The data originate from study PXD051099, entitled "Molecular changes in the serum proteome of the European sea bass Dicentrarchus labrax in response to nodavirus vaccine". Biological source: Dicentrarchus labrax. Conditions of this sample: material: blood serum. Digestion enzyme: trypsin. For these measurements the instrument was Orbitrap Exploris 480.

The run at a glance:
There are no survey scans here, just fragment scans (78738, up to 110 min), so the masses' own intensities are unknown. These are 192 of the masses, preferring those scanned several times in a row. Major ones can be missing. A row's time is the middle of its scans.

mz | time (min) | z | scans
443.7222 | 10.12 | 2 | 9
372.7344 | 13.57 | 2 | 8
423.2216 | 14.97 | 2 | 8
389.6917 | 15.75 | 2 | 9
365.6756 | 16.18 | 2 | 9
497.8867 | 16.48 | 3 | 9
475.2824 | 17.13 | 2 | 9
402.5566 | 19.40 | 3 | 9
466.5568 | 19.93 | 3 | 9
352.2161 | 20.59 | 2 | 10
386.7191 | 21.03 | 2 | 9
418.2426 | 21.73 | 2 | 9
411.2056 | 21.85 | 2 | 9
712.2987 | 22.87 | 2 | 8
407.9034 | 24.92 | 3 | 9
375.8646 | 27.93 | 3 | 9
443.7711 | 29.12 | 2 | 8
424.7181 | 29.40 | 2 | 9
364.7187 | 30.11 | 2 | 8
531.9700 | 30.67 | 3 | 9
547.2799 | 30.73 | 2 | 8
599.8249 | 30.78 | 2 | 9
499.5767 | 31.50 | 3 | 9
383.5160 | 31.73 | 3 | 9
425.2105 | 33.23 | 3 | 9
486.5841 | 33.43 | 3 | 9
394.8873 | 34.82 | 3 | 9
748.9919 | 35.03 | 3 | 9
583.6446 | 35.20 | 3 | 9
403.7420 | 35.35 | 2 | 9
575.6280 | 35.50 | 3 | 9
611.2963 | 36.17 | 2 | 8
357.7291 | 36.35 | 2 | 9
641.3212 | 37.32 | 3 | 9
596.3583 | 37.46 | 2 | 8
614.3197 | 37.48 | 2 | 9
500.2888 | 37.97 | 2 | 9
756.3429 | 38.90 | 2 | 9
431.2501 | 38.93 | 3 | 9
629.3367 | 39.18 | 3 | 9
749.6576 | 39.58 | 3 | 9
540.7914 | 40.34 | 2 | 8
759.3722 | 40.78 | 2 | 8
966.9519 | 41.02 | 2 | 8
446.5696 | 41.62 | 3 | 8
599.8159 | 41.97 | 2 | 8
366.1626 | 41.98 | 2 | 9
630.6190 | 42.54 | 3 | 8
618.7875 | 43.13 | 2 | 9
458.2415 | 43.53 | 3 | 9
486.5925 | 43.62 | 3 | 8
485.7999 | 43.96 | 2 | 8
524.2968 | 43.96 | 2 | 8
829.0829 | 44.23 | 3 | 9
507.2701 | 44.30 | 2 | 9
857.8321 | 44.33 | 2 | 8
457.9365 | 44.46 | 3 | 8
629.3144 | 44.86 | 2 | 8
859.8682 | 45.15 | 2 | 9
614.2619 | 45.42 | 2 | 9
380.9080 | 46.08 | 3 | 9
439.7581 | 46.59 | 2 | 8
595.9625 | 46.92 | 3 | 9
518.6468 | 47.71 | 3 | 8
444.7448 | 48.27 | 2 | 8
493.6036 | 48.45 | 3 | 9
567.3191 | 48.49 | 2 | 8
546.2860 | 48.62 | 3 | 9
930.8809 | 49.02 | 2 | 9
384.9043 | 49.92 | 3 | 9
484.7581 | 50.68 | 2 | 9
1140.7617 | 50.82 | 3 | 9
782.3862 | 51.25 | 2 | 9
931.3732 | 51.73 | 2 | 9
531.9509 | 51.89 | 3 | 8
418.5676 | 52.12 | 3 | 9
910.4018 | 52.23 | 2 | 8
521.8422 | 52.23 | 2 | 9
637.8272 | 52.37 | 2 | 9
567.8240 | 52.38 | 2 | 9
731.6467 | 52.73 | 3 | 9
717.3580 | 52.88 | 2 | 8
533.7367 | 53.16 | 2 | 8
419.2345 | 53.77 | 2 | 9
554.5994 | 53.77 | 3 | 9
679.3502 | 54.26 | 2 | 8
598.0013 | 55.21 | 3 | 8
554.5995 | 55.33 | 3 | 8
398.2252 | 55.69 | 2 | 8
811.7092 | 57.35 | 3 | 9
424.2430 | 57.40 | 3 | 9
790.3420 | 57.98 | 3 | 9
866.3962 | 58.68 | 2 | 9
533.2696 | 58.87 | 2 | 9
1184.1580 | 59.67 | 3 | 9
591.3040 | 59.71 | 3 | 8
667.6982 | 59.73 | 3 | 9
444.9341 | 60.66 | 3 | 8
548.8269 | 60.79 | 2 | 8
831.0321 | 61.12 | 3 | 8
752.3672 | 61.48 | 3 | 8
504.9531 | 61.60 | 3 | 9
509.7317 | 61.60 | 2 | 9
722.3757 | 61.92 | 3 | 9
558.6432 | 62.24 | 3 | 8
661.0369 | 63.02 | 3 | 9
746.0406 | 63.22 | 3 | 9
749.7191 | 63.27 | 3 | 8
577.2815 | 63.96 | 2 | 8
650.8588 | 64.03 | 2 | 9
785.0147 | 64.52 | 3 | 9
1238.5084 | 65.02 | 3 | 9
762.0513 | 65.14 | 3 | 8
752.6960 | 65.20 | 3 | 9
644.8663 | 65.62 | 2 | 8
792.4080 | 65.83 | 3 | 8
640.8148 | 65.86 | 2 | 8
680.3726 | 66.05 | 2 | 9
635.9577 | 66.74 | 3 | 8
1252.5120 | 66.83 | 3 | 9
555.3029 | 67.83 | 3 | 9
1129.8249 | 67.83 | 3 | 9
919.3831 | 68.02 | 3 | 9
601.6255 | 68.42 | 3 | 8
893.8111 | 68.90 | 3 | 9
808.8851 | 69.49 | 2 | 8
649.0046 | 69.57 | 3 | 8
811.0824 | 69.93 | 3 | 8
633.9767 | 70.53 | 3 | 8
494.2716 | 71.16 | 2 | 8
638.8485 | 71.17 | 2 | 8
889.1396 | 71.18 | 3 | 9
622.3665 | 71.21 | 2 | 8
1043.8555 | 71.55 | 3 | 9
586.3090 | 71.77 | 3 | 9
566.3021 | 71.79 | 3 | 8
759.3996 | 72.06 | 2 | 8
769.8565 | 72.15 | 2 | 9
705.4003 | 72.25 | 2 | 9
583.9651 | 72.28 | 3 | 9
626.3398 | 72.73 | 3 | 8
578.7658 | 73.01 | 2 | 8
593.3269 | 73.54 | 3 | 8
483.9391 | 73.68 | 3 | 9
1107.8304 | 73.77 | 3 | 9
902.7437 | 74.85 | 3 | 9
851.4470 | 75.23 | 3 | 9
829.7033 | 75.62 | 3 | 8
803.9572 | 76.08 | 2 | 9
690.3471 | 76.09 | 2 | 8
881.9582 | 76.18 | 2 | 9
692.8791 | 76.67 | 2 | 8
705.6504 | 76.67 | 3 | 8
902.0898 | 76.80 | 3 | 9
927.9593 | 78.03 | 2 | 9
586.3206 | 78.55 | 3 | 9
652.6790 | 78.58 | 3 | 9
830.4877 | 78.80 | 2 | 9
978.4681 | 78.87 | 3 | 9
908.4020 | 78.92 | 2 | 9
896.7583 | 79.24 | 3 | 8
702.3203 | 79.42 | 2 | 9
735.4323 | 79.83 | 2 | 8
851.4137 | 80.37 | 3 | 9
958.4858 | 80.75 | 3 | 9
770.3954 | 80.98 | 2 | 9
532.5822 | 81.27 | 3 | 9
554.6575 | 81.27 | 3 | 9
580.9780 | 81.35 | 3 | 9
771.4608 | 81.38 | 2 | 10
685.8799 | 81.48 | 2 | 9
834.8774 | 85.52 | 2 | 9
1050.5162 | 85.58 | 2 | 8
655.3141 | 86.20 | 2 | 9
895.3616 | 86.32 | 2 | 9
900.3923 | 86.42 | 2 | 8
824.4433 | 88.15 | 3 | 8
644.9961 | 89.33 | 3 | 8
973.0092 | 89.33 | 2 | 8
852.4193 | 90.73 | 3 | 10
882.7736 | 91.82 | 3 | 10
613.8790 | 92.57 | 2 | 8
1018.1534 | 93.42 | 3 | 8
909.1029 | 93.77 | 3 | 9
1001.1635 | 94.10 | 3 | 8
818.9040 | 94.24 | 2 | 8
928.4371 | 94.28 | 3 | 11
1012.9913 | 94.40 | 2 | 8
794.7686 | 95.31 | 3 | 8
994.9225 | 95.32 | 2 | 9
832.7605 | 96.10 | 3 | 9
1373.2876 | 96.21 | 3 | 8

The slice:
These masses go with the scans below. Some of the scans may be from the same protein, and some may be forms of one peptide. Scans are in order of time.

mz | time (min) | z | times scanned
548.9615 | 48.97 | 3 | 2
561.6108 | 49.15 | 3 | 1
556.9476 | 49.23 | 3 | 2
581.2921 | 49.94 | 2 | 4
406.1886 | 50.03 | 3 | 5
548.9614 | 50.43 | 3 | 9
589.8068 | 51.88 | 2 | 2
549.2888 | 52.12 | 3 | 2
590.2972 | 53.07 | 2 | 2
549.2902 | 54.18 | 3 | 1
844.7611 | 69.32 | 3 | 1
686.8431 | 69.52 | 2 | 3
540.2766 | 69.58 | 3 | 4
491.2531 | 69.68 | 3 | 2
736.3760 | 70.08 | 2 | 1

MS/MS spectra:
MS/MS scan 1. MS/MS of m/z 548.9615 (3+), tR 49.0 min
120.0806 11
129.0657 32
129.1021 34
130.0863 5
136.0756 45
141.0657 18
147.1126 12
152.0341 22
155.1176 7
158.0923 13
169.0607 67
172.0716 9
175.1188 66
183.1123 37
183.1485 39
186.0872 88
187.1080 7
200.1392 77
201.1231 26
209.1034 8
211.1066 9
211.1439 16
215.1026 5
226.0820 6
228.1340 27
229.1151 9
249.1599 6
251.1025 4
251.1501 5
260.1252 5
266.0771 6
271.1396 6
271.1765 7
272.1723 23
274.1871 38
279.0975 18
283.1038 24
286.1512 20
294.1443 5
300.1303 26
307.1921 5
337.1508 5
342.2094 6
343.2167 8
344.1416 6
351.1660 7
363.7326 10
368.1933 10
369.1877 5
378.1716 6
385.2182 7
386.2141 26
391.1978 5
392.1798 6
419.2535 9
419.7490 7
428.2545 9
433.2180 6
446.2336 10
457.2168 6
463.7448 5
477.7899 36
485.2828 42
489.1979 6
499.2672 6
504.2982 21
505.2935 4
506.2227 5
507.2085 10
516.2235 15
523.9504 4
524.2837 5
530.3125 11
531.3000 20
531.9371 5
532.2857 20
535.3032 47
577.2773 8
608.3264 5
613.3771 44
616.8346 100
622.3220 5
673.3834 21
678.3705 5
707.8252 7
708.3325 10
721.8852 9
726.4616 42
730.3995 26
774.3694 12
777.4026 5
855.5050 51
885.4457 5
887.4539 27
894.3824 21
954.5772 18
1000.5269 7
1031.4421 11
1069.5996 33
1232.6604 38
Annotation:
mz,ion
175.1188,y_1 +R
272.1723,y_2 +P
386.2141,y_3 +N
485.2828,y_4 +V
613.3771,y_5 +K
307.1921,y_5(2+)
726.4616,y_6 +L
363.7326,y_6(2+)
855.5050,y_7 +E
428.2545,y_7(2+)
954.5772,y_8 +V
477.7899,y_8(2+)
1069.5996,y_9 +D
535.3032,y_9(2+)
1232.6604,y_10 +Y
616.8346,y_10(2+)
673.3834,y_11(2+) +I
730.3995,y_12(2+) +N
186.0872,b_2 +GQ
300.1303,b_3 +N
369.1877,y_3-NH3
419.2535,y_7-H2O(2+)
608.3264,y_10-NH3(2+)
721.8852,y_12-NH3(2+)
169.0607,b_2-NH3
283.1038,b_3-NH3
158.0923,a_2
187.1080,int(DV-CO)
200.1392,int(NI-CO)
215.1026,int(DV)
228.1340,int(NI)
251.1025,int(YD-CO)
279.0975,int(YD)
391.1978,int(NIY)
392.1798,int(IYD)
506.2227,int(NIYD)
507.2085,int(YDVE)
136.0756,imm(Y)
Ranked matches:
  GQNIYDVELKVNPR [0.99]
Looks chimeric with: EVGNVLHGEMMGDVR, charge 3, m/z 548.26; its peaks: y_2 274.1871, y_4 446.2336, y_5 577.2773, y_8 894.3824, y_9 1031.4421

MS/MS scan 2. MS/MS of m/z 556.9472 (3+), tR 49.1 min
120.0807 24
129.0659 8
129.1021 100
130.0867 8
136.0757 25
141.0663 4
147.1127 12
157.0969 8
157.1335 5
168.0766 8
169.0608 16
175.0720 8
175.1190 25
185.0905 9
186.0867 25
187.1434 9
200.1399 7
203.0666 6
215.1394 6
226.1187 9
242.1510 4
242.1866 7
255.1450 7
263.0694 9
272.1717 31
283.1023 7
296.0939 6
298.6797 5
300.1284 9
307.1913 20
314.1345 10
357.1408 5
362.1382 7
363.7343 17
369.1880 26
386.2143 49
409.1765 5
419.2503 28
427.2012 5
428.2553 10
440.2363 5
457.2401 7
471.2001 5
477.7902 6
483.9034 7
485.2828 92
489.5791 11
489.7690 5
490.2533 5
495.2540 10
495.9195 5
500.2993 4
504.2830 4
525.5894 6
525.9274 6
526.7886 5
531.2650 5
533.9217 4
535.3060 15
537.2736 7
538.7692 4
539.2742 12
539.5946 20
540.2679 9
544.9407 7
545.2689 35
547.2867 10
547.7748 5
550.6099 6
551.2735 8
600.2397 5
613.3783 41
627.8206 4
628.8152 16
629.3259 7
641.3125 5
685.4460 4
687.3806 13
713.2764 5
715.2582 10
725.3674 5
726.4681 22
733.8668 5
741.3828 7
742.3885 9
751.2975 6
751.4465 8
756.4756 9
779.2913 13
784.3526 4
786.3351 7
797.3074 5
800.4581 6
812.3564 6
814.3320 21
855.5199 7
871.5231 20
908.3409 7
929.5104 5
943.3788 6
Relative to scan 1, the neutral mass is about 23.96 Da heavier. Shared peaks include that scan's y_3, y_4, y_5, y_5(2+), y_6, y_6(2+), y_7(2+) and y_8(2+). Shifted by that mass, divided by the ion's charge: that scan's y_9(2+) to 547.2867, y_10(2+) to 628.8152.
Annotation:
mz,ion
175.1190,y_1 +R
272.1717,y_2 +P
386.2143,y_3 +N
485.2828,y_4 +V
613.3783,y_5 +K
307.1913,y_5(2+)
726.4681,y_6 +L
363.7343,y_6(2+)
428.2553,y_7(2+) +E
477.7902,y_8(2+) +V
547.2867,y_9(2+) +D[Cation:Al]
628.8152,y_10(2+) +Y
457.2401,y_11(3+) +I
495.2540,y_12(3+) +N
186.0867,b_2 +GQ
300.1284,b_3 +N
715.2582,b_6 +IYD[Cation:Al]
814.3320,b_7 +V
943.3788,b_8 +E
255.1450,y_2-NH3
369.1880,y_3-NH3
298.6797,y_5-NH3(2+)
419.2503,y_7-H2O(2+)
538.7692,y_9-NH3(2+)
733.8668,y_12-NH3(2+)
168.0766,b_2-H2O
169.0608,b_2-NH3
283.1023,b_3-NH3
797.3074,b_7-NH3
786.3351,a_7
551.2735,precursor-NH3(3+)
242.1866,int(LK)
136.0757,imm(Y)
Ranked matches:
  GQNIYDVELKVNPR plus an aluminium ion in place of three protons (+23.958 Da), site not determined [0.90]

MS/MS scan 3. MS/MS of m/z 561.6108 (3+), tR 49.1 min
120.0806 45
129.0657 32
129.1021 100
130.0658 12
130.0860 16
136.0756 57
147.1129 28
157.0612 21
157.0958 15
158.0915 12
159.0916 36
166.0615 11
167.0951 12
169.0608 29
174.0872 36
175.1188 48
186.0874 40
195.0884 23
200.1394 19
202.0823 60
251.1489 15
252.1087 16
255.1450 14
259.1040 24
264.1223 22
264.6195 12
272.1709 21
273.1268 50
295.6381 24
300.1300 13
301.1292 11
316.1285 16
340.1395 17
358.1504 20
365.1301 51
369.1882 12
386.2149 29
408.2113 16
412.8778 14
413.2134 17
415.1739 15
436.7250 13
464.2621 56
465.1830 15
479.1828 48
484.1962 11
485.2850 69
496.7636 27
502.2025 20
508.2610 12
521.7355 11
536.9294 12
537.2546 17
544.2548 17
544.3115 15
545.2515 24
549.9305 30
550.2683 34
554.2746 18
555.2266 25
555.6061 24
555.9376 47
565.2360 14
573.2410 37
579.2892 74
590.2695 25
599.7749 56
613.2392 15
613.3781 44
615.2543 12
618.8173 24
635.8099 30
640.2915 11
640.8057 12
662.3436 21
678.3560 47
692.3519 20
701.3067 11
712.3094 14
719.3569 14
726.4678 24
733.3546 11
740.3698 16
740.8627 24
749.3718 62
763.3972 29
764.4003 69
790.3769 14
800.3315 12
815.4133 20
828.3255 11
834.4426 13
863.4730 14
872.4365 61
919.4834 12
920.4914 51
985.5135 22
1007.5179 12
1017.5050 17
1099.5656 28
Compared with scan 1, this peptide measures about 37.95 Da heavier. Shared peaks include scan 1's b_2, b_3, y_1, y_2, y_3, y_4, y_5 and y_6. Moved by the same mass, divided by the ion's charge: that scan's y_9(2+) to 554.2746, y_10(2+) to 635.8099, y_11(2+) to 692.3519, y_12(2+) to 749.3718.
Annotation:
mz,ion
175.1188,y_1 +R
272.1709,y_2 +P
386.2149,y_3 +N
485.2850,y_4 +V
613.3781,y_5 +K
726.4678,y_6 +L
554.2746,y_9(2+) +D[Cation:Ca]VE
635.8099,y_10(2+) +Y
692.3519,y_11(2+) +I
749.3718,y_12(2+) +N
186.0874,b_2 +GQ
300.1300,b_3 +N
413.2134,b_4 +I
828.3255,b_7 +YD[Cation:Ca]V
599.7749,b_10(2+) +ELK
255.1450,y_2-NH3
369.1882,y_3-NH3
740.3698,y_12-H2O(2+)
740.8627,y_12-NH3(2+)
169.0608,b_2-NH3
158.0915,a_2
555.6061,precursor-H2O(3+)
555.9376,precursor-NH3(3+)
136.0756,imm(Y)
Ranked matches:
  GQNIYDVELKVNPR plus a calcium ion in place of two protons (+37.947 Da), site not determined [0.90]

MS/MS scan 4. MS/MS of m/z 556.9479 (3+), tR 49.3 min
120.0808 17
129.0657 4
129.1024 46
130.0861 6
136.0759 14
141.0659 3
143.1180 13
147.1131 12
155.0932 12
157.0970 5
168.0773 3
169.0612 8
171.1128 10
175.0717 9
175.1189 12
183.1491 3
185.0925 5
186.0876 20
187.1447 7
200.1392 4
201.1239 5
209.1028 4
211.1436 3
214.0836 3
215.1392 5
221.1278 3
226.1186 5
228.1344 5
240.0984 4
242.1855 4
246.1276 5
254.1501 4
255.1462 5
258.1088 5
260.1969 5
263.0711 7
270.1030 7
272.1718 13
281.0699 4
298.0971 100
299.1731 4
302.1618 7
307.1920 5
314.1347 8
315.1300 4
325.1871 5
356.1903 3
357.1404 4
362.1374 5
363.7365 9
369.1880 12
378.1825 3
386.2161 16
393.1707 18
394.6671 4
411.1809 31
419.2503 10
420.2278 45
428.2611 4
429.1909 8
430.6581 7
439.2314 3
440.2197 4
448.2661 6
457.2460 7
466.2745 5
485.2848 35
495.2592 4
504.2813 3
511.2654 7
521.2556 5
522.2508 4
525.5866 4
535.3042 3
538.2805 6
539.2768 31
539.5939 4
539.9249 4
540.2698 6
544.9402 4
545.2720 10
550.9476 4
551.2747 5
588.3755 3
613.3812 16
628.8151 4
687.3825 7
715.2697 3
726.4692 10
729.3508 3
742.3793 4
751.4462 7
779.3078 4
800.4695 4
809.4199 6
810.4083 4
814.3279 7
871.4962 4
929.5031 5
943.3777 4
The same precursor as scan 2 and at about the same time. Recurring here: scan 2's y_4, y_5, y_5(2+), y_6, y_6(2+), y_7(2+), y_10(2+) and y_12(3+).
Annotation:
mz,ion
175.1189,y_1 +R
272.1718,y_2 +P
386.2161,y_3 +N
485.2848,y_4 +V
613.3812,y_5 +K
307.1920,y_5(2+)
726.4692,y_6 +L
363.7365,y_6(2+)
428.2611,y_7(2+) +E
628.8151,y_10(2+) +YD[Cation:Al]V
742.3793,y_12(2+) +NI
495.2592,y_12(3+)
186.0876,b_2 +GQ
715.2697,b_6
814.3279,b_7 +V
943.3777,b_8 +E
255.1462,y_2-NH3
369.1880,y_3-NH3
419.2503,y_7-H2O(2+)
538.2805,y_9-H2O(2+)
168.0773,b_2-H2O
169.0612,b_2-NH3
550.9476,precursor-H2O(3+)
551.2747,precursor-NH3(3+)
136.0759,imm(Y)
Ranked matches:
  GQNIYDVELKVNPR and an aluminium ion in place of three protons (+23.958 Da), position not fixed by the fragments [0.90]

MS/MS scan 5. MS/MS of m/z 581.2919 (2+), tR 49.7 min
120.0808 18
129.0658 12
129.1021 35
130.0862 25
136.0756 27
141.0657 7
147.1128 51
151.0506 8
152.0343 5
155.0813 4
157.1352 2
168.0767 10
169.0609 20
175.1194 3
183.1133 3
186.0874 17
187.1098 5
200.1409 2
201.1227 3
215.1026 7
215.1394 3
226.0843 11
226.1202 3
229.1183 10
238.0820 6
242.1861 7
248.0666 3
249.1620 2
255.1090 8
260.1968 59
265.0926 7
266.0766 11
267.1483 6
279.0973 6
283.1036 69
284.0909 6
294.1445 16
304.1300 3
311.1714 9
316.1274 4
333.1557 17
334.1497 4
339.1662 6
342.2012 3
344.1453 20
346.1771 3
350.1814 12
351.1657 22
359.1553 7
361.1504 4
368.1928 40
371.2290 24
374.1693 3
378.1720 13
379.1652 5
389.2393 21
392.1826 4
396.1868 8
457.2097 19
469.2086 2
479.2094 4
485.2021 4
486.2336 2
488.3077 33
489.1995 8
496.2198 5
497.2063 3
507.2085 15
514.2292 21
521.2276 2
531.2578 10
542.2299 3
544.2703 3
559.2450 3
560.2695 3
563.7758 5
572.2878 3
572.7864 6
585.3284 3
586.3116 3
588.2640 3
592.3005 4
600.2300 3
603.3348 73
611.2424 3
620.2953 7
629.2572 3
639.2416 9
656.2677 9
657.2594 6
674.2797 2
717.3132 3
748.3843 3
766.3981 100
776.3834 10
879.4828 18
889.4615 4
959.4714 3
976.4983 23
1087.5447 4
Annotation:
mz,ion
147.1128,y_1 +K
260.1968,y_2 +L
389.2393,y_3 +E
488.3077,y_4 +V
603.3348,y_5 +D
766.3981,y_6 +Y
879.4828,y_7 +I
976.4983,y_8 +N[Ammonia-loss]
186.0874,b_2 +GQ
283.1036,b_3 +N[Ammonia-loss]
396.1868,b_4 +I
674.2797,b_6 +YD
129.1021,y_1-H2O
130.0862,y_1-NH3
242.1861,y_2-H2O
371.2290,y_3-H2O
585.3284,y_5-H2O
586.3116,y_5-NH3
748.3843,y_6-H2O
959.4714,y_8-NH3
544.2703,y_9-NH3(2+)
168.0767,b_2-H2O
169.0609,b_2-NH3
265.0926,b_3-H2O
266.0766,b_3-NH3
379.1652,b_4-NH3
542.2299,b_5-NH3
656.2677,b_6-H2O
255.1090,a_3
368.1928,a_4
572.2878,precursor-H2O(2+)
187.1098,int(DV-CO)
201.1227,int(VE-CO)
215.1026,int(DV)
226.0843,int(QN[Ammonia-loss])
229.1183,int(VE)
279.0973,int(YD)
339.1662,int(QN[Ammonia-loss]I)
342.2012,int(VEL)
344.1453,int(DVE)
374.1693,int(N[Ammonia-loss]IY)
392.1826,int(IYD)
489.1995,int(N[Ammonia-loss]IYD)
507.2085,int(YDVE)
136.0756,imm(Y)
Ranked matches:
  GQN[Ammonia-loss]IYDVELK [0.75]

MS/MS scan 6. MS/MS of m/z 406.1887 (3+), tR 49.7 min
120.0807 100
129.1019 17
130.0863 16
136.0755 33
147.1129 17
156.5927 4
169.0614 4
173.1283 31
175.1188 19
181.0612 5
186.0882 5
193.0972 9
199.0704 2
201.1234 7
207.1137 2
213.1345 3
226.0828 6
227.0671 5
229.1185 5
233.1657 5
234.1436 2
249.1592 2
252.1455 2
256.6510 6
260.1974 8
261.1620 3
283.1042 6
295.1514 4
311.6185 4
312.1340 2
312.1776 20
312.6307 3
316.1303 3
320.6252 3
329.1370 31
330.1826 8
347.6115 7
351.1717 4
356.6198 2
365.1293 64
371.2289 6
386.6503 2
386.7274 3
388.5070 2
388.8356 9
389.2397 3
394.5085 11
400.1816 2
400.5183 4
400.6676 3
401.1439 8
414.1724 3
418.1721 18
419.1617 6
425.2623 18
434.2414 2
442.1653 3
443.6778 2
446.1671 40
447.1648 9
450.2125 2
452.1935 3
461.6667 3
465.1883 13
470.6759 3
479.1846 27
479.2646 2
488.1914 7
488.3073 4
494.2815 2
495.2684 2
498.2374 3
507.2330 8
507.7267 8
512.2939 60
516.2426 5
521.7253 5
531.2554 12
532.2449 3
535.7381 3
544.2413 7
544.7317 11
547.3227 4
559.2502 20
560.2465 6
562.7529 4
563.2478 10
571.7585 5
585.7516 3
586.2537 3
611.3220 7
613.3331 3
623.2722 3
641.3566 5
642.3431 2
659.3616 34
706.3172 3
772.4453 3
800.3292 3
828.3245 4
Against scan 3, the neutral mass is about 466.27 Da lighter. The peaks in common include that scan's b_2 and b_7. Shifted by that mass, divided by the ion's charge: that scan's y_5 to 147.1129 (y_1 here), y_6 to 260.1974 (y_2 here), y_12(2+) to 516.2426 (y_8(2+) here).
Annotation:
mz,ion
147.1129,y_1 +K
260.1974,y_2 +L
389.2397,y_3 +E
488.3073,y_4 +V
516.2426,y_8(2+)
186.0882,b_2 +GQ
828.3245,b_7
129.1019,y_1-H2O
130.0863,y_1-NH3
371.2289,y_3-H2O
623.2722,y_5-H2O
312.1340,y_5-H2O(2+)
312.6307,y_5-NH3(2+)
450.2125,y_7-H2O(2+)
507.2330,y_8-H2O(2+)
507.7267,y_8-NH3(2+)
571.7585,y_9-NH3(2+)
169.0614,b_2-NH3
283.1042,b_3-NH3
559.2502,b_5-NH3
800.3292,a_7
400.1816,precursor-H2O(3+)
400.5183,precursor-NH3(3+)
136.0755,imm(Y)
Ranked matches:
  GQNIYDVELK plus a calcium ion in place of two protons (+37.947 Da), site not determined [0.90]

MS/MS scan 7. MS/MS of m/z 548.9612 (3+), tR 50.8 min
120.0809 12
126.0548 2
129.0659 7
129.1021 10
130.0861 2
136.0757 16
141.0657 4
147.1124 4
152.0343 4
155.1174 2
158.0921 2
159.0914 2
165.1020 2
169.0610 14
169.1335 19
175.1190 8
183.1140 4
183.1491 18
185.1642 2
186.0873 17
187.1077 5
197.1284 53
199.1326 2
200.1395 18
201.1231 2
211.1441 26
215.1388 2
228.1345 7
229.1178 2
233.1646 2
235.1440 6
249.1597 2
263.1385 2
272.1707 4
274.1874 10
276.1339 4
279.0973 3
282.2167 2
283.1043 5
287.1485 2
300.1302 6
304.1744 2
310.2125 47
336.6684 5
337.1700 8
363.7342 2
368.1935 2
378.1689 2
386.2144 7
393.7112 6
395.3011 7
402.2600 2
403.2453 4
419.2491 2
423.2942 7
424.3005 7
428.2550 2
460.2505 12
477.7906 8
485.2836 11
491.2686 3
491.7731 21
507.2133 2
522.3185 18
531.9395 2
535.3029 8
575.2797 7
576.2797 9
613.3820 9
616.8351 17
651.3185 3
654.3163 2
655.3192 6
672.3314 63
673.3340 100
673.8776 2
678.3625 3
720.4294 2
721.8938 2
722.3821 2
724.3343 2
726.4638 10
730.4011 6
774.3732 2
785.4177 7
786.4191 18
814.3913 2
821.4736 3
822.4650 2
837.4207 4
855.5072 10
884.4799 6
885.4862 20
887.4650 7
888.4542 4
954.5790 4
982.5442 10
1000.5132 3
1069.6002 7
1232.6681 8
The same precursor as scan 1, but 2 min later. The peaks in common include scan 1's y_7(2+), y_8, y_8(2+), y_9, y_9(2+), y_10, y_10(2+) and y_12(2+).
Annotation:
mz,ion
175.1190,y_1 +R
272.1707,y_2 +P
386.2144,y_3 +N
485.2836,y_4 +V
613.3820,y_5 +K
726.4638,y_6 +L
363.7342,y_6(2+)
855.5072,y_7 +E
428.2550,y_7(2+)
954.5790,y_8 +V
477.7906,y_8(2+)
1069.6002,y_9 +D
535.3029,y_9(2+)
1232.6681,y_10 +Y
616.8351,y_10(2+)
730.4011,y_12(2+) +NI
186.0873,b_2 +GQ
300.1302,b_3 +N
576.2797,b_5 +IY
419.2491,y_7-H2O(2+)
721.8938,y_12-NH3(2+)
785.4177,y_13-H2O(2+)
169.0610,b_2-NH3
283.1043,b_3-NH3
158.0921,a_2
378.1689,int(YDV)
136.0757,imm(Y)
Ranked matches:
  GQNIYDVELKVNPR [0.99]

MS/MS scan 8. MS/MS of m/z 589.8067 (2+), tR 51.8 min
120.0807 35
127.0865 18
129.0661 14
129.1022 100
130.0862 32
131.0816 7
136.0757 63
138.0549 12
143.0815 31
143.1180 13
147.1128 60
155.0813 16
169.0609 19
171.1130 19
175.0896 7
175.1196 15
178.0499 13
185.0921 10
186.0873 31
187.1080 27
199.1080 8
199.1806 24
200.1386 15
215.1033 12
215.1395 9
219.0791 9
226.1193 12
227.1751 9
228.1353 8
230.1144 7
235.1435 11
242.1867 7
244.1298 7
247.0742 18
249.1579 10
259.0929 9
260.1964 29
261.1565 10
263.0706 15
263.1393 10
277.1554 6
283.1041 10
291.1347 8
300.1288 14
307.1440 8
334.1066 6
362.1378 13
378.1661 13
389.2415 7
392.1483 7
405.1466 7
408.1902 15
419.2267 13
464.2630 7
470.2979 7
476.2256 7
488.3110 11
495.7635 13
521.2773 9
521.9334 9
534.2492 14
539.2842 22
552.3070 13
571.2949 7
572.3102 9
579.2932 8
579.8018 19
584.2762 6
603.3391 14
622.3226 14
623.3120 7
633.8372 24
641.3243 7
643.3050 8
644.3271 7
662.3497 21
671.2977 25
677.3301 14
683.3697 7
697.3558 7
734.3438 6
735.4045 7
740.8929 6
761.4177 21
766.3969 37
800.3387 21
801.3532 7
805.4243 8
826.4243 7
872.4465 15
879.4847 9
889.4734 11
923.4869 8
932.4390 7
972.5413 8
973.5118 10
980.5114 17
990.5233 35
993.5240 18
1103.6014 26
Against scan 6, the neutral mass is about 37.95 Da lighter. Recurring here: scan 6's b_2, y_1, y_2, y_3 and y_4.
Annotation:
mz,ion
147.1128,y_1 +K
260.1964,y_2 +L
389.2415,y_3 +E
488.3110,y_4 +V
603.3391,y_5 +D
766.3969,y_6 +Y
879.4847,y_7 +I
993.5240,y_8 +N
186.0873,b_2 +GQ
300.1288,b_3 +N
129.1022,y_1-H2O
130.0862,y_1-NH3
242.1867,y_2-H2O
470.2979,y_4-H2O
169.0609,b_2-NH3
283.1041,b_3-NH3
378.1661,int(YDV)
136.0757,imm(Y)
Ranked matches:
  GQNIYDVELK [0.99]
Looks chimeric with: AAM[Oxidation]DVYLTQVKDSANK, charge 3, m/z 590.63; its peaks: b_2 143.0815, y_2 261.1565, b_4 405.1466, y_4 419.2267, y_5 534.2492, y_6 662.3497, y_7 761.4177, y_8 889.4734, y_9 990.5233, y_10 1103.6014

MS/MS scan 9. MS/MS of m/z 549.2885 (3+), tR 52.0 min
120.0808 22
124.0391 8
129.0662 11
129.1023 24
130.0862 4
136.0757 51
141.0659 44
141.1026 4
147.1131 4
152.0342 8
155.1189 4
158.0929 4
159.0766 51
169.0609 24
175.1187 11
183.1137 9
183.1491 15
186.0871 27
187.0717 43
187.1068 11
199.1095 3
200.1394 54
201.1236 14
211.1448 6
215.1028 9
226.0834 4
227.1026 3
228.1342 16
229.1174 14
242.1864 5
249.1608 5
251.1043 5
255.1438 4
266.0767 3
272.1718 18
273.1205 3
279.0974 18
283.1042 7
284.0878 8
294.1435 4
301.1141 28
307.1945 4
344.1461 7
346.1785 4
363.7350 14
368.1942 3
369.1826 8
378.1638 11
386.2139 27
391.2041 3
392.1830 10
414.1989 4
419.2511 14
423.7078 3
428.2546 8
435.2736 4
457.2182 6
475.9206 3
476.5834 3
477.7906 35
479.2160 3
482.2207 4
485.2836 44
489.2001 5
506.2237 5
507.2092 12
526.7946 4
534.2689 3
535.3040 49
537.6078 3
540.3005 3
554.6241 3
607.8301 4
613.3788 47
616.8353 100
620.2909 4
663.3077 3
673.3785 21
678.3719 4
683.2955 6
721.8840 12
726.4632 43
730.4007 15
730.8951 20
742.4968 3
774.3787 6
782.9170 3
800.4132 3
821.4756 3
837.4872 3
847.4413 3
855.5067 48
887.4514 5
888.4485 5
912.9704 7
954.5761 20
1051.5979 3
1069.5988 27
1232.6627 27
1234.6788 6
Compared with scan 1, the neutral mass is about 0.98 Da heavier. The peaks in common include that scan's y_7(2+), y_8, y_8(2+), y_9, y_9(2+), y_10, y_10(2+) and y_11(2+). Moved by the same mass, divided by the ion's charge: scan 1's b_3 to 301.1141, y_12(2+) to 730.8951.
Annotation:
mz,ion
175.1187,y_1 +R
272.1718,y_2 +P
386.2139,y_3 +N
485.2836,y_4 +V
613.3788,y_5 +K
307.1945,y_5(2+)
726.4632,y_6 +L
363.7350,y_6(2+)
855.5067,y_7 +E
428.2546,y_7(2+)
954.5761,y_8 +V
477.7906,y_8(2+)
1069.5988,y_9 +D
535.3040,y_9(2+)
1232.6627,y_10 +Y
616.8353,y_10(2+)
673.3785,y_11(2+) +I
730.8951,y_12(2+) +N[Deamidated]
186.0871,b_2 +GQ
301.1141,b_3 +N[Deamidated]
414.1989,b_4 +I
255.1438,y_2-NH3
837.4872,y_7-H2O
419.2511,y_7-H2O(2+)
1051.5979,y_9-H2O
526.7946,y_9-NH3(2+)
607.8301,y_10-H2O(2+)
721.8840,y_12-H2O(2+)
169.0609,b_2-NH3
283.1042,b_3-H2O
284.0878,b_3-NH3
158.0929,a_2
273.1205,a_3
187.1068,int(DV-CO)
201.1236,int(N[Deamidated]I-CO)
215.1028,int(DV)
229.1174,int(N[Deamidated]I)
242.1864,int(LK)
251.1043,int(YD-CO)
279.0974,int(YD)
344.1461,int(DVE)
378.1638,int(YDV)
392.1830,int(N[Deamidated]IY)
507.2092,int(N[Deamidated]IYD)
136.0757,imm(Y)
Ranked matches:
  GQN[Deamidated]IYDVELKVNPR [0.75]
  GQ[Deamidated]NIYDVELKVNPR [0.25]
The site of the modification is ambiguous.

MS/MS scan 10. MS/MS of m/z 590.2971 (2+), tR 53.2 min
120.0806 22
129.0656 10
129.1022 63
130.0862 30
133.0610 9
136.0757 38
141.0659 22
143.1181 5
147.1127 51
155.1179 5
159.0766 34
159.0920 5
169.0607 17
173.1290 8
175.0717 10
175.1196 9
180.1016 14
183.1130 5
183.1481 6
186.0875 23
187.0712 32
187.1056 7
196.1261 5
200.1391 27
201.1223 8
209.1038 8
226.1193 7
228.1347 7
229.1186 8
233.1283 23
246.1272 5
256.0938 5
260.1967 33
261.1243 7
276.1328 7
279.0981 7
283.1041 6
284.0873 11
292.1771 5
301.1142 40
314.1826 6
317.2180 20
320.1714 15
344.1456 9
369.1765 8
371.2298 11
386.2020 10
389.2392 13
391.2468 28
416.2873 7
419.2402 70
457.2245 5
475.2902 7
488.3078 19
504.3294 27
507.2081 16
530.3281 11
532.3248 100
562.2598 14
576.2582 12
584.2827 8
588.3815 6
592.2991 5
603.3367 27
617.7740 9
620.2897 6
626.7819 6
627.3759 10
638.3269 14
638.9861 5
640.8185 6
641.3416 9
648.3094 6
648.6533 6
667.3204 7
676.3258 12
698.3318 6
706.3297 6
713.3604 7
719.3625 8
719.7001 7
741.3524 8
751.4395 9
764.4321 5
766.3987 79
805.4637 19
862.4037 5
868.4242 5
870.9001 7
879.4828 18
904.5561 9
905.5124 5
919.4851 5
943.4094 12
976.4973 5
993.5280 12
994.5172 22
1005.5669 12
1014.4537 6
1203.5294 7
Compared with scan 8, this peptide measures about 0.98 Da heavier. The peaks in common include that scan's b_2, y_1, y_2, y_3, y_4, y_5, y_6 and y_7. Moved by the same mass: scan 8's b_3 to 301.1142, y_8 to 994.5172.
Annotation:
mz,ion
147.1127,y_1 +K
260.1967,y_2 +L
389.2392,y_3 +E
488.3078,y_4 +V
603.3367,y_5 +D
766.3987,y_6 +Y
879.4828,y_7 +I
994.5172,y_8 +N[Deamidated]
186.0875,b_2 +GQ
301.1142,b_3 +N[Deamidated]
129.1022,y_1-H2O
130.0862,y_1-NH3
371.2298,y_3-H2O
976.4973,y_8-H2O
169.0607,b_2-NH3
283.1041,b_3-H2O
284.0873,b_3-NH3
344.1456,int(DVE)
507.2081,int(N[Deamidated]IYD)
136.0757,imm(Y)
Ranked matches:
  GQN[Deamidated]IYDVELK [0.85]
  GQ[Deamidated]NIYDVELK [0.10]
The site of the modification is ambiguous.

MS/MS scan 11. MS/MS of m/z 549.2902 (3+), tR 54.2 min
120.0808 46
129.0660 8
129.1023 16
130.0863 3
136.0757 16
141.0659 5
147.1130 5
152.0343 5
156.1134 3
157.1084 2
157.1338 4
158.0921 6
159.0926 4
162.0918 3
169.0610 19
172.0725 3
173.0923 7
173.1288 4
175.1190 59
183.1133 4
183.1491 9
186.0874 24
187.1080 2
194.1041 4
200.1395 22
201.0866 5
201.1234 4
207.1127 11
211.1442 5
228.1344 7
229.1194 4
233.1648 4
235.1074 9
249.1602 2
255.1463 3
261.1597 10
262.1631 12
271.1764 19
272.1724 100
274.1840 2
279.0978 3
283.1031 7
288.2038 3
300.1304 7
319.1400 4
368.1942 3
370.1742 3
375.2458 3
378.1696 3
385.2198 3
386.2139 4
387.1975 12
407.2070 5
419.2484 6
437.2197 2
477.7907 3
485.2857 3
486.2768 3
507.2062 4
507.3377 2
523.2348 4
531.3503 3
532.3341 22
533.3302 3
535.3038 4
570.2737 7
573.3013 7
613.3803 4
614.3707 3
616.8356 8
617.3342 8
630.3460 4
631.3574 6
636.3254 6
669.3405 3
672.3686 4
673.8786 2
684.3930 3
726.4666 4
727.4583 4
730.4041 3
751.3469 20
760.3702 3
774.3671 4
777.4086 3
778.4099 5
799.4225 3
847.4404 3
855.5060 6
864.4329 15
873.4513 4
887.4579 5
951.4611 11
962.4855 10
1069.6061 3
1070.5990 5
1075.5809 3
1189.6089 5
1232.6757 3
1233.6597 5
Against scan 1, the neutral mass is about 0.99 Da heavier. Shared peaks include that scan's b_2, b_3, y_1 and y_2. Shifted by that mass: that scan's y_3 to 387.1975, y_4 to 486.2768, y_5 to 614.3707, y_6 to 727.4583, y_9 to 1070.5990.
Annotation:
mz,ion
175.1190,y_1 +R
272.1724,y_2 +P
387.1975,y_3 +N[Deamidated]
194.1041,y_3(2+)
486.2768,y_4 +V
614.3707,y_5 +K
727.4583,y_6 +L
1070.5990,y_9 +DVE
1233.6597,y_10 +Y
617.3342,y_10(2+)
673.8786,y_11(2+) +I
186.0874,b_2 +GQ
300.1304,b_3 +N
630.3460,b_11(2+)
157.1084,y_1-H2O
255.1463,y_2-NH3
370.1742,y_3-NH3
169.0610,b_2-NH3
283.1031,b_3-NH3
158.0921,a_2
378.1696,int(YDV)
136.0757,imm(Y)
Ranked matches:
  GQNIYDVELKVN[Deamidated]PR [0.95]

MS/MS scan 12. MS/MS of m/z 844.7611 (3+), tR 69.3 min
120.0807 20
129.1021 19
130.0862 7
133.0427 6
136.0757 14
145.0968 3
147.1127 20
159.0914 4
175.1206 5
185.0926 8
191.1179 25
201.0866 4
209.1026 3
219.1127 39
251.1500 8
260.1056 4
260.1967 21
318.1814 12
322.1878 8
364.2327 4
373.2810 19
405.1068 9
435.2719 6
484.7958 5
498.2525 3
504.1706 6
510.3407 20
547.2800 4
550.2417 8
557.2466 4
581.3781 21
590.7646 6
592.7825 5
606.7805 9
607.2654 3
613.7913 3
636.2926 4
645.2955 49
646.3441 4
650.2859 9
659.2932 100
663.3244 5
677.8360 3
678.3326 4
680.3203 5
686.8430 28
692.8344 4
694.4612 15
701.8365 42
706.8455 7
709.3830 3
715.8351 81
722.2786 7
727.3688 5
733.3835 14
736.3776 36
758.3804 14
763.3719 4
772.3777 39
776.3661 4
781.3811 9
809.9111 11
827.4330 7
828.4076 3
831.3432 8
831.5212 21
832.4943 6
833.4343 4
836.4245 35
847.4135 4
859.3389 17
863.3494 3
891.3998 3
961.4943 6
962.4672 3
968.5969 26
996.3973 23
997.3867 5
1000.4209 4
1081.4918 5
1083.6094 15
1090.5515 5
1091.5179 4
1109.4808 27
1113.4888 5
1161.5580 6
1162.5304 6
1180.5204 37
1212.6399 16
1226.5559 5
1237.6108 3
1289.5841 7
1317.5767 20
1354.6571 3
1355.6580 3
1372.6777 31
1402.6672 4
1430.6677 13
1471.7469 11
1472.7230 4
Annotation:
mz,ion
147.1127,y_1 +K
260.1967,y_2 +L
405.1068,b_3 +C[Carbamidomethyl]ED
863.3494,b_7
1113.4888,b_9 +HL
557.2466,b_9(2+)
1226.5559,b_10 +I
613.7913,b_10(2+)
1354.6571,b_11 +K
677.8360,b_11(2+)
129.1021,y_1-H2O
130.0862,y_1-NH3
133.0427,a_1
136.0757,imm(Y)
678.3326,b_11(2+)+i
1355.6580,b_11+i
Ranked matches:
  C[Carbamidomethyl]EDHHIAHLIKGQNIYDVELK [0.55]

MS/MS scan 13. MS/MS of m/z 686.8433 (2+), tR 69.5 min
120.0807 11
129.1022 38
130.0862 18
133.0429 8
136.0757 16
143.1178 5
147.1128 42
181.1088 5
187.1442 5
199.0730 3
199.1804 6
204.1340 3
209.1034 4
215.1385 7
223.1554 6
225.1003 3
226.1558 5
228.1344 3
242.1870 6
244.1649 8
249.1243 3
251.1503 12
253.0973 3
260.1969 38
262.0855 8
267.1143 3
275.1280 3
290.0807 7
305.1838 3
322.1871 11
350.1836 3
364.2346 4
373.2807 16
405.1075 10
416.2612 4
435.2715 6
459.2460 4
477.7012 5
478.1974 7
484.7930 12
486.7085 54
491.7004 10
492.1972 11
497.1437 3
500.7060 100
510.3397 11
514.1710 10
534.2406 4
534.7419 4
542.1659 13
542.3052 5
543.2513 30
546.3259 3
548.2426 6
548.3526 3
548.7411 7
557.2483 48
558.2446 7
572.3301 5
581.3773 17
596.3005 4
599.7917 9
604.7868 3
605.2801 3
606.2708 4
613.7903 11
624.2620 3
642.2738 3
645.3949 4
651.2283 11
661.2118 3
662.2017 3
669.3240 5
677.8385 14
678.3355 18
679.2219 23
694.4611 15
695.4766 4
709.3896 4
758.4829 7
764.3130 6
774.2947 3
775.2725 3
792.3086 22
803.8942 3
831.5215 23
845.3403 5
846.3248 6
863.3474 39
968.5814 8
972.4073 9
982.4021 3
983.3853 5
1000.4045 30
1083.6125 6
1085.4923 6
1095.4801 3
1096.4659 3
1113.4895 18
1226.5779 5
Annotation:
mz,ion
147.1128,y_1 +K
260.1969,y_2 +I
373.2807,y_3 +L
510.3397,y_4 +H
581.3773,y_5 +A
694.4611,y_6 +I
831.5215,y_7 +H
416.2612,y_7(2+)
968.5814,y_8 +H
484.7930,y_8(2+)
1083.6125,y_9 +D
542.3052,y_9(2+)
290.0807,b_2 +C[Carbamidomethyl]E
405.1075,b_3 +D
542.1659,b_4 +H
679.2219,b_5 +H
792.3086,b_6 +I
863.3474,b_7 +A
1000.4045,b_8 +H
500.7060,b_8(2+)
1113.4895,b_9 +L
557.2483,b_9(2+)
1226.5779,b_10 +I
613.7903,b_10(2+)
129.1022,y_1-H2O
130.0862,y_1-NH3
242.1870,y_2-H2O
661.2118,b_5-H2O
774.2947,b_6-H2O
845.3403,b_7-H2O
982.4021,b_8-H2O
491.7004,b_8-H2O(2+)
1095.4801,b_9-H2O
548.2426,b_9-H2O(2+)
604.7868,b_10-H2O(2+)
133.0429,a_1
262.0855,a_2
514.1710,a_4
651.2283,a_5
764.3130,a_6
972.4073,a_8
1085.4923,a_9
677.8385,precursor-H2O(2+)
678.3355,precursor-NH3(2+)
181.1088,int(AH-CO)
209.1034,int(AH)
223.1554,int(HI-CO)
251.1503,int(HI)
322.1871,int(HIA)
364.2346,int(HLI)
435.2715,int(IAHL)
459.2460,int(HHIA)
492.1972,b_8-H2O(2+)+i
548.7411,b_9-H2O(2+)+i
Ranked matches:
  C[Carbamidomethyl]EDHHIAHLIK [0.99]

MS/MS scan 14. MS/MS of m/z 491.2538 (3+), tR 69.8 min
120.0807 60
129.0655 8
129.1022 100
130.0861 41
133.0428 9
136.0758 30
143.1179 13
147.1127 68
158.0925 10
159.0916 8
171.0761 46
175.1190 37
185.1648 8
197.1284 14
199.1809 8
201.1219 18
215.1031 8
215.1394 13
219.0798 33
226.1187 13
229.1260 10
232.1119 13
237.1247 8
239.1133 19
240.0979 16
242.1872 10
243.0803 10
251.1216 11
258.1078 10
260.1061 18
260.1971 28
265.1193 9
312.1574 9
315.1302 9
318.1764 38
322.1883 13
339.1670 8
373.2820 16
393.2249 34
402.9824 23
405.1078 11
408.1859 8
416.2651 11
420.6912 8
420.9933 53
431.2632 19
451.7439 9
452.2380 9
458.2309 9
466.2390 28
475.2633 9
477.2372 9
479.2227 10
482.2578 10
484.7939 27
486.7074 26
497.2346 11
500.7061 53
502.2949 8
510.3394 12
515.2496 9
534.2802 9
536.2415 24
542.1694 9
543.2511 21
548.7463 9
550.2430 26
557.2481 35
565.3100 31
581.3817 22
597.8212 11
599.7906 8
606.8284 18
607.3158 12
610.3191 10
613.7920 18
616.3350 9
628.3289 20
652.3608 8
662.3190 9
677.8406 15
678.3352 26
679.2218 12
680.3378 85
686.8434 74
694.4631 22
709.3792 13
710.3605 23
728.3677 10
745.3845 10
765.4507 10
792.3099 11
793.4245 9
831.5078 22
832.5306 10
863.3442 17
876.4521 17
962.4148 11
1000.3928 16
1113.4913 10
Relative to scan 13, this peptide measures about 99.07 Da heavier. Recurring here: scan 13's y_1, y_2, y_3, y_4, y_5, y_6, y_7(2+) and y_8(2+). Shifted by that mass, divided by the ion's charge: scan 13's b_7 to 962.4148 (b_8 here), b_8(2+) to 550.2430 (b_9(2+) here).
Annotation:
mz,ion
147.1127,y_1 +K
260.1971,y_2 +I
373.2820,y_3 +L
510.3394,y_4 +H
581.3817,y_5 +A
694.4631,y_6 +I
416.2651,y_7(2+) +H
484.7939,y_8(2+) +H
606.8284,y_10(2+) +ED
686.8434,y_11(2+) +C[Carbamidomethyl]
458.2309,y_11(3+)
260.1061,b_2 +VC[Carbamidomethyl]
962.4148,b_8
550.2430,b_9(2+) +H
129.1022,y_1-H2O
130.0861,y_1-NH3
242.1872,y_2-H2O
597.8212,y_10-H2O(2+)
677.8406,y_11-H2O(2+)
678.3352,y_11-NH3(2+)
232.1119,a_2
322.1883,int(HIA)
405.1078,int(C[Carbamidomethyl]ED)
542.1694,int(C[Carbamidomethyl]EDH)
133.0428,imm(C(cam))
Ranked matches:
  VC[Carbamidomethyl]EDHHIAHLIK [0.99]

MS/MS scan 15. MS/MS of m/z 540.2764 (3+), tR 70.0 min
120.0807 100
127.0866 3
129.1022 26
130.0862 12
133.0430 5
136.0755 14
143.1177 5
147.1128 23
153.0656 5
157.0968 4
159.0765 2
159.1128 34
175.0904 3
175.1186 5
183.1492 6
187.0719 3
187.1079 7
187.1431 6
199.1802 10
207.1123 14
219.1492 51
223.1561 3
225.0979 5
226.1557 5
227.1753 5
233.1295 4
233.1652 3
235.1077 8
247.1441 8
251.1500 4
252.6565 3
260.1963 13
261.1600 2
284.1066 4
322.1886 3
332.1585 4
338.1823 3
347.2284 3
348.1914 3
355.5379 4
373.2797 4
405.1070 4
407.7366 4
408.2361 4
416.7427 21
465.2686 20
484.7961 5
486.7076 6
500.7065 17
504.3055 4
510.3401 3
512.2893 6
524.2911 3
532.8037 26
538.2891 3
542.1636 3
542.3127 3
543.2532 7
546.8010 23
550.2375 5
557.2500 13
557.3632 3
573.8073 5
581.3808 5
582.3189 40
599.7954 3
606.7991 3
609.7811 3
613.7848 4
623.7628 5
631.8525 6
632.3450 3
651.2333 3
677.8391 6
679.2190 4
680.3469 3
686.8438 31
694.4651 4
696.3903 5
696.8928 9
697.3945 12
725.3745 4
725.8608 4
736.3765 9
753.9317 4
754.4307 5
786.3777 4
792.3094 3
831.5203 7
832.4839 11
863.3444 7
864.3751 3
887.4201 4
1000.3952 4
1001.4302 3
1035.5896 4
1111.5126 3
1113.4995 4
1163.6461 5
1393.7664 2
Relative to scan 14, the neutral mass is about 147.07 Da heavier. Recurring here: that scan's y_1, y_2, y_3, y_4, y_5, y_6, y_8(2+) and y_11(2+). Shifted by that mass, divided by the ion's charge: scan 14's b_9(2+) to 623.7628 (b_10(2+) here).
Annotation:
mz,ion
147.1128,y_1 +K
260.1963,y_2 +I
373.2797,y_3 +L
187.1431,y_3(2+)
510.3401,y_4 +H
581.3808,y_5 +A
694.4651,y_6 +I
831.5203,y_7 +H
484.7961,y_8(2+) +H
542.3127,y_9(2+) +D
686.8438,y_11(2+) +C[Carbamidomethyl]E
736.3765,y_12(2+) +V
247.1441,b_2 +FV
651.2333,b_5 +C[Carbamidomethyl]ED
623.7628,b_10(2+)
129.1022,y_1-H2O
130.0862,y_1-NH3
677.8391,y_11-H2O(2+)
219.1492,a_2
322.1886,int(HIA)
405.1070,int(C[Carbamidomethyl]ED)
542.1636,int(C[Carbamidomethyl]EDH)
120.0807,imm(F)
133.0430,imm(C(cam))
Ranked matches:
  FVC[Carbamidomethyl]EDHHIAHLIK [0.99]

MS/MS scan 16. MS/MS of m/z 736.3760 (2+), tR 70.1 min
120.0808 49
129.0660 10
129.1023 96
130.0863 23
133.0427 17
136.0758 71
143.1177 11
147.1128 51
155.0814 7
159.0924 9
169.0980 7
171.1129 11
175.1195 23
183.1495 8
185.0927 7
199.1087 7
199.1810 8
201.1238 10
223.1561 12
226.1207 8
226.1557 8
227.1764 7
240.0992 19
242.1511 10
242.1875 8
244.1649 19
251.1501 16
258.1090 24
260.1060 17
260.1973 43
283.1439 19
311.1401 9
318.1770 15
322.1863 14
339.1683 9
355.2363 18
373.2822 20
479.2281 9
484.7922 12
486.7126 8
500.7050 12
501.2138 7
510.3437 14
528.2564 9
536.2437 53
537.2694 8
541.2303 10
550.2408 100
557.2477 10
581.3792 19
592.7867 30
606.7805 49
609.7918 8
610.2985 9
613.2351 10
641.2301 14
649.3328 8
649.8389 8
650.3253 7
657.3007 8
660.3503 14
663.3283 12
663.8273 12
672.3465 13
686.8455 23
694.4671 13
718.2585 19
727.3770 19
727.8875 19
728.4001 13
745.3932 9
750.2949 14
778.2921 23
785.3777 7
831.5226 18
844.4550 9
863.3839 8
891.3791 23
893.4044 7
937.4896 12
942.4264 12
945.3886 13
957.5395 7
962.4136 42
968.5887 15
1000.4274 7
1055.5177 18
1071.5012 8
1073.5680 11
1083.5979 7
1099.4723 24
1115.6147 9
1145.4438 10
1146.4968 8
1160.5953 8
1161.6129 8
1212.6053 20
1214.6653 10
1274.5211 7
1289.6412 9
Same neutral mass as scan 14, at another charge and at about the same time. The peaks in common include scan 14's y_1, y_2, y_3, y_4, y_5, y_6, y_8(2+) and y_11(2+).
Annotation:
mz,ion
147.1128,y_1 +K
260.1973,y_2 +I
373.2822,y_3 +L
510.3437,y_4 +H
581.3792,y_5 +A
694.4671,y_6 +I
831.5226,y_7 +H
968.5887,y_8 +H
484.7922,y_8(2+)
1083.5979,y_9 +D
686.8455,y_11(2+) +C[Carbamidomethyl]E
260.1060,b_2 +VC[Carbamidomethyl]
641.2301,b_5 +EDH
778.2921,b_6 +H
891.3791,b_7 +I
962.4136,b_8 +A
1099.4723,b_9 +H
550.2408,b_9(2+)
606.7805,b_10(2+) +L
663.3283,b_11(2+) +I
129.1023,y_1-H2O
130.0863,y_1-NH3
242.1875,y_2-H2O
541.2303,b_9-H2O(2+)
750.2949,a_6
863.3839,a_7
727.3770,precursor-H2O(2+)
322.1863,int(HIA)
133.0427,imm(C(cam))
663.8273,b_11(2+)+i
Ranked matches:
  VC[Carbamidomethyl]EDHHIAHLIK [0.99]

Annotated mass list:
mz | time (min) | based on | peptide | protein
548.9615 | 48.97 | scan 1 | GQNIYDVELKVNPR | Hemopexin (D5A7I0)
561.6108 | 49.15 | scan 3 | GQNIYDVELKVNPR with a calcium ion in place of two protons (+37.947 Da); the site is not settled | Hemopexin (D5A7I0)
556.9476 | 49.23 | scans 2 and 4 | GQNIYDVELKVNPR plus an aluminium ion in place of three protons (+23.958 Da), site not determined | Hemopexin (D5A7I0)
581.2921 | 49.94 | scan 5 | GQN[Ammonia-loss]IYDVELK (uncertain) | Hemopexin (D5A7I0), if the peptide is right
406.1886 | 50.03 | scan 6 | GQNIYDVELK and a calcium ion in place of two protons (+37.947 Da), position not fixed by the fragments | Hemopexin (D5A7I0)
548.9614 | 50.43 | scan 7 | GQNIYDVELKVNPR | Hemopexin (D5A7I0)
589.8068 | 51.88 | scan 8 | GQNIYDVELK | Hemopexin (D5A7I0)
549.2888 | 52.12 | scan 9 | GQN[Deamidated]IYDVELKVNPR (site uncertain) | Hemopexin (D5A7I0)
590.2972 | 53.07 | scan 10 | GQN[Deamidated]IYDVELK (site uncertain) | Hemopexin (D5A7I0)
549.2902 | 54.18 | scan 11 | GQNIYDVELKVN[Deamidated]PR | Hemopexin (D5A7I0)
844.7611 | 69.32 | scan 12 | C[Carbamidomethyl]EDHHIAHLIKGQNIYDVELK (uncertain) | Hemopexin (D5A7I0), if the peptide is right
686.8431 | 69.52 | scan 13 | C[Carbamidomethyl]EDHHIAHLIK | Hemopexin (D5A7I0)
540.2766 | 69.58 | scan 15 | FVC[Carbamidomethyl]EDHHIAHLIK | Hemopexin (D5A7I0)
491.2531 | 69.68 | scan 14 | VC[Carbamidomethyl]EDHHIAHLIK | Hemopexin (D5A7I0)
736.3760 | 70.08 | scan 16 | VC[Carbamidomethyl]EDHHIAHLIK | Hemopexin (D5A7I0)

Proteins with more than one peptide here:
- Scans 1, 2, 3, 4, 6, 7, 8, 9, 10, 11, 13, 14, 15 and 16: 5 peptides of Hemopexin (D5A7I0). These scans cover residues 339-365 of its 427 residues. Scans 5 and 12 may belong here too.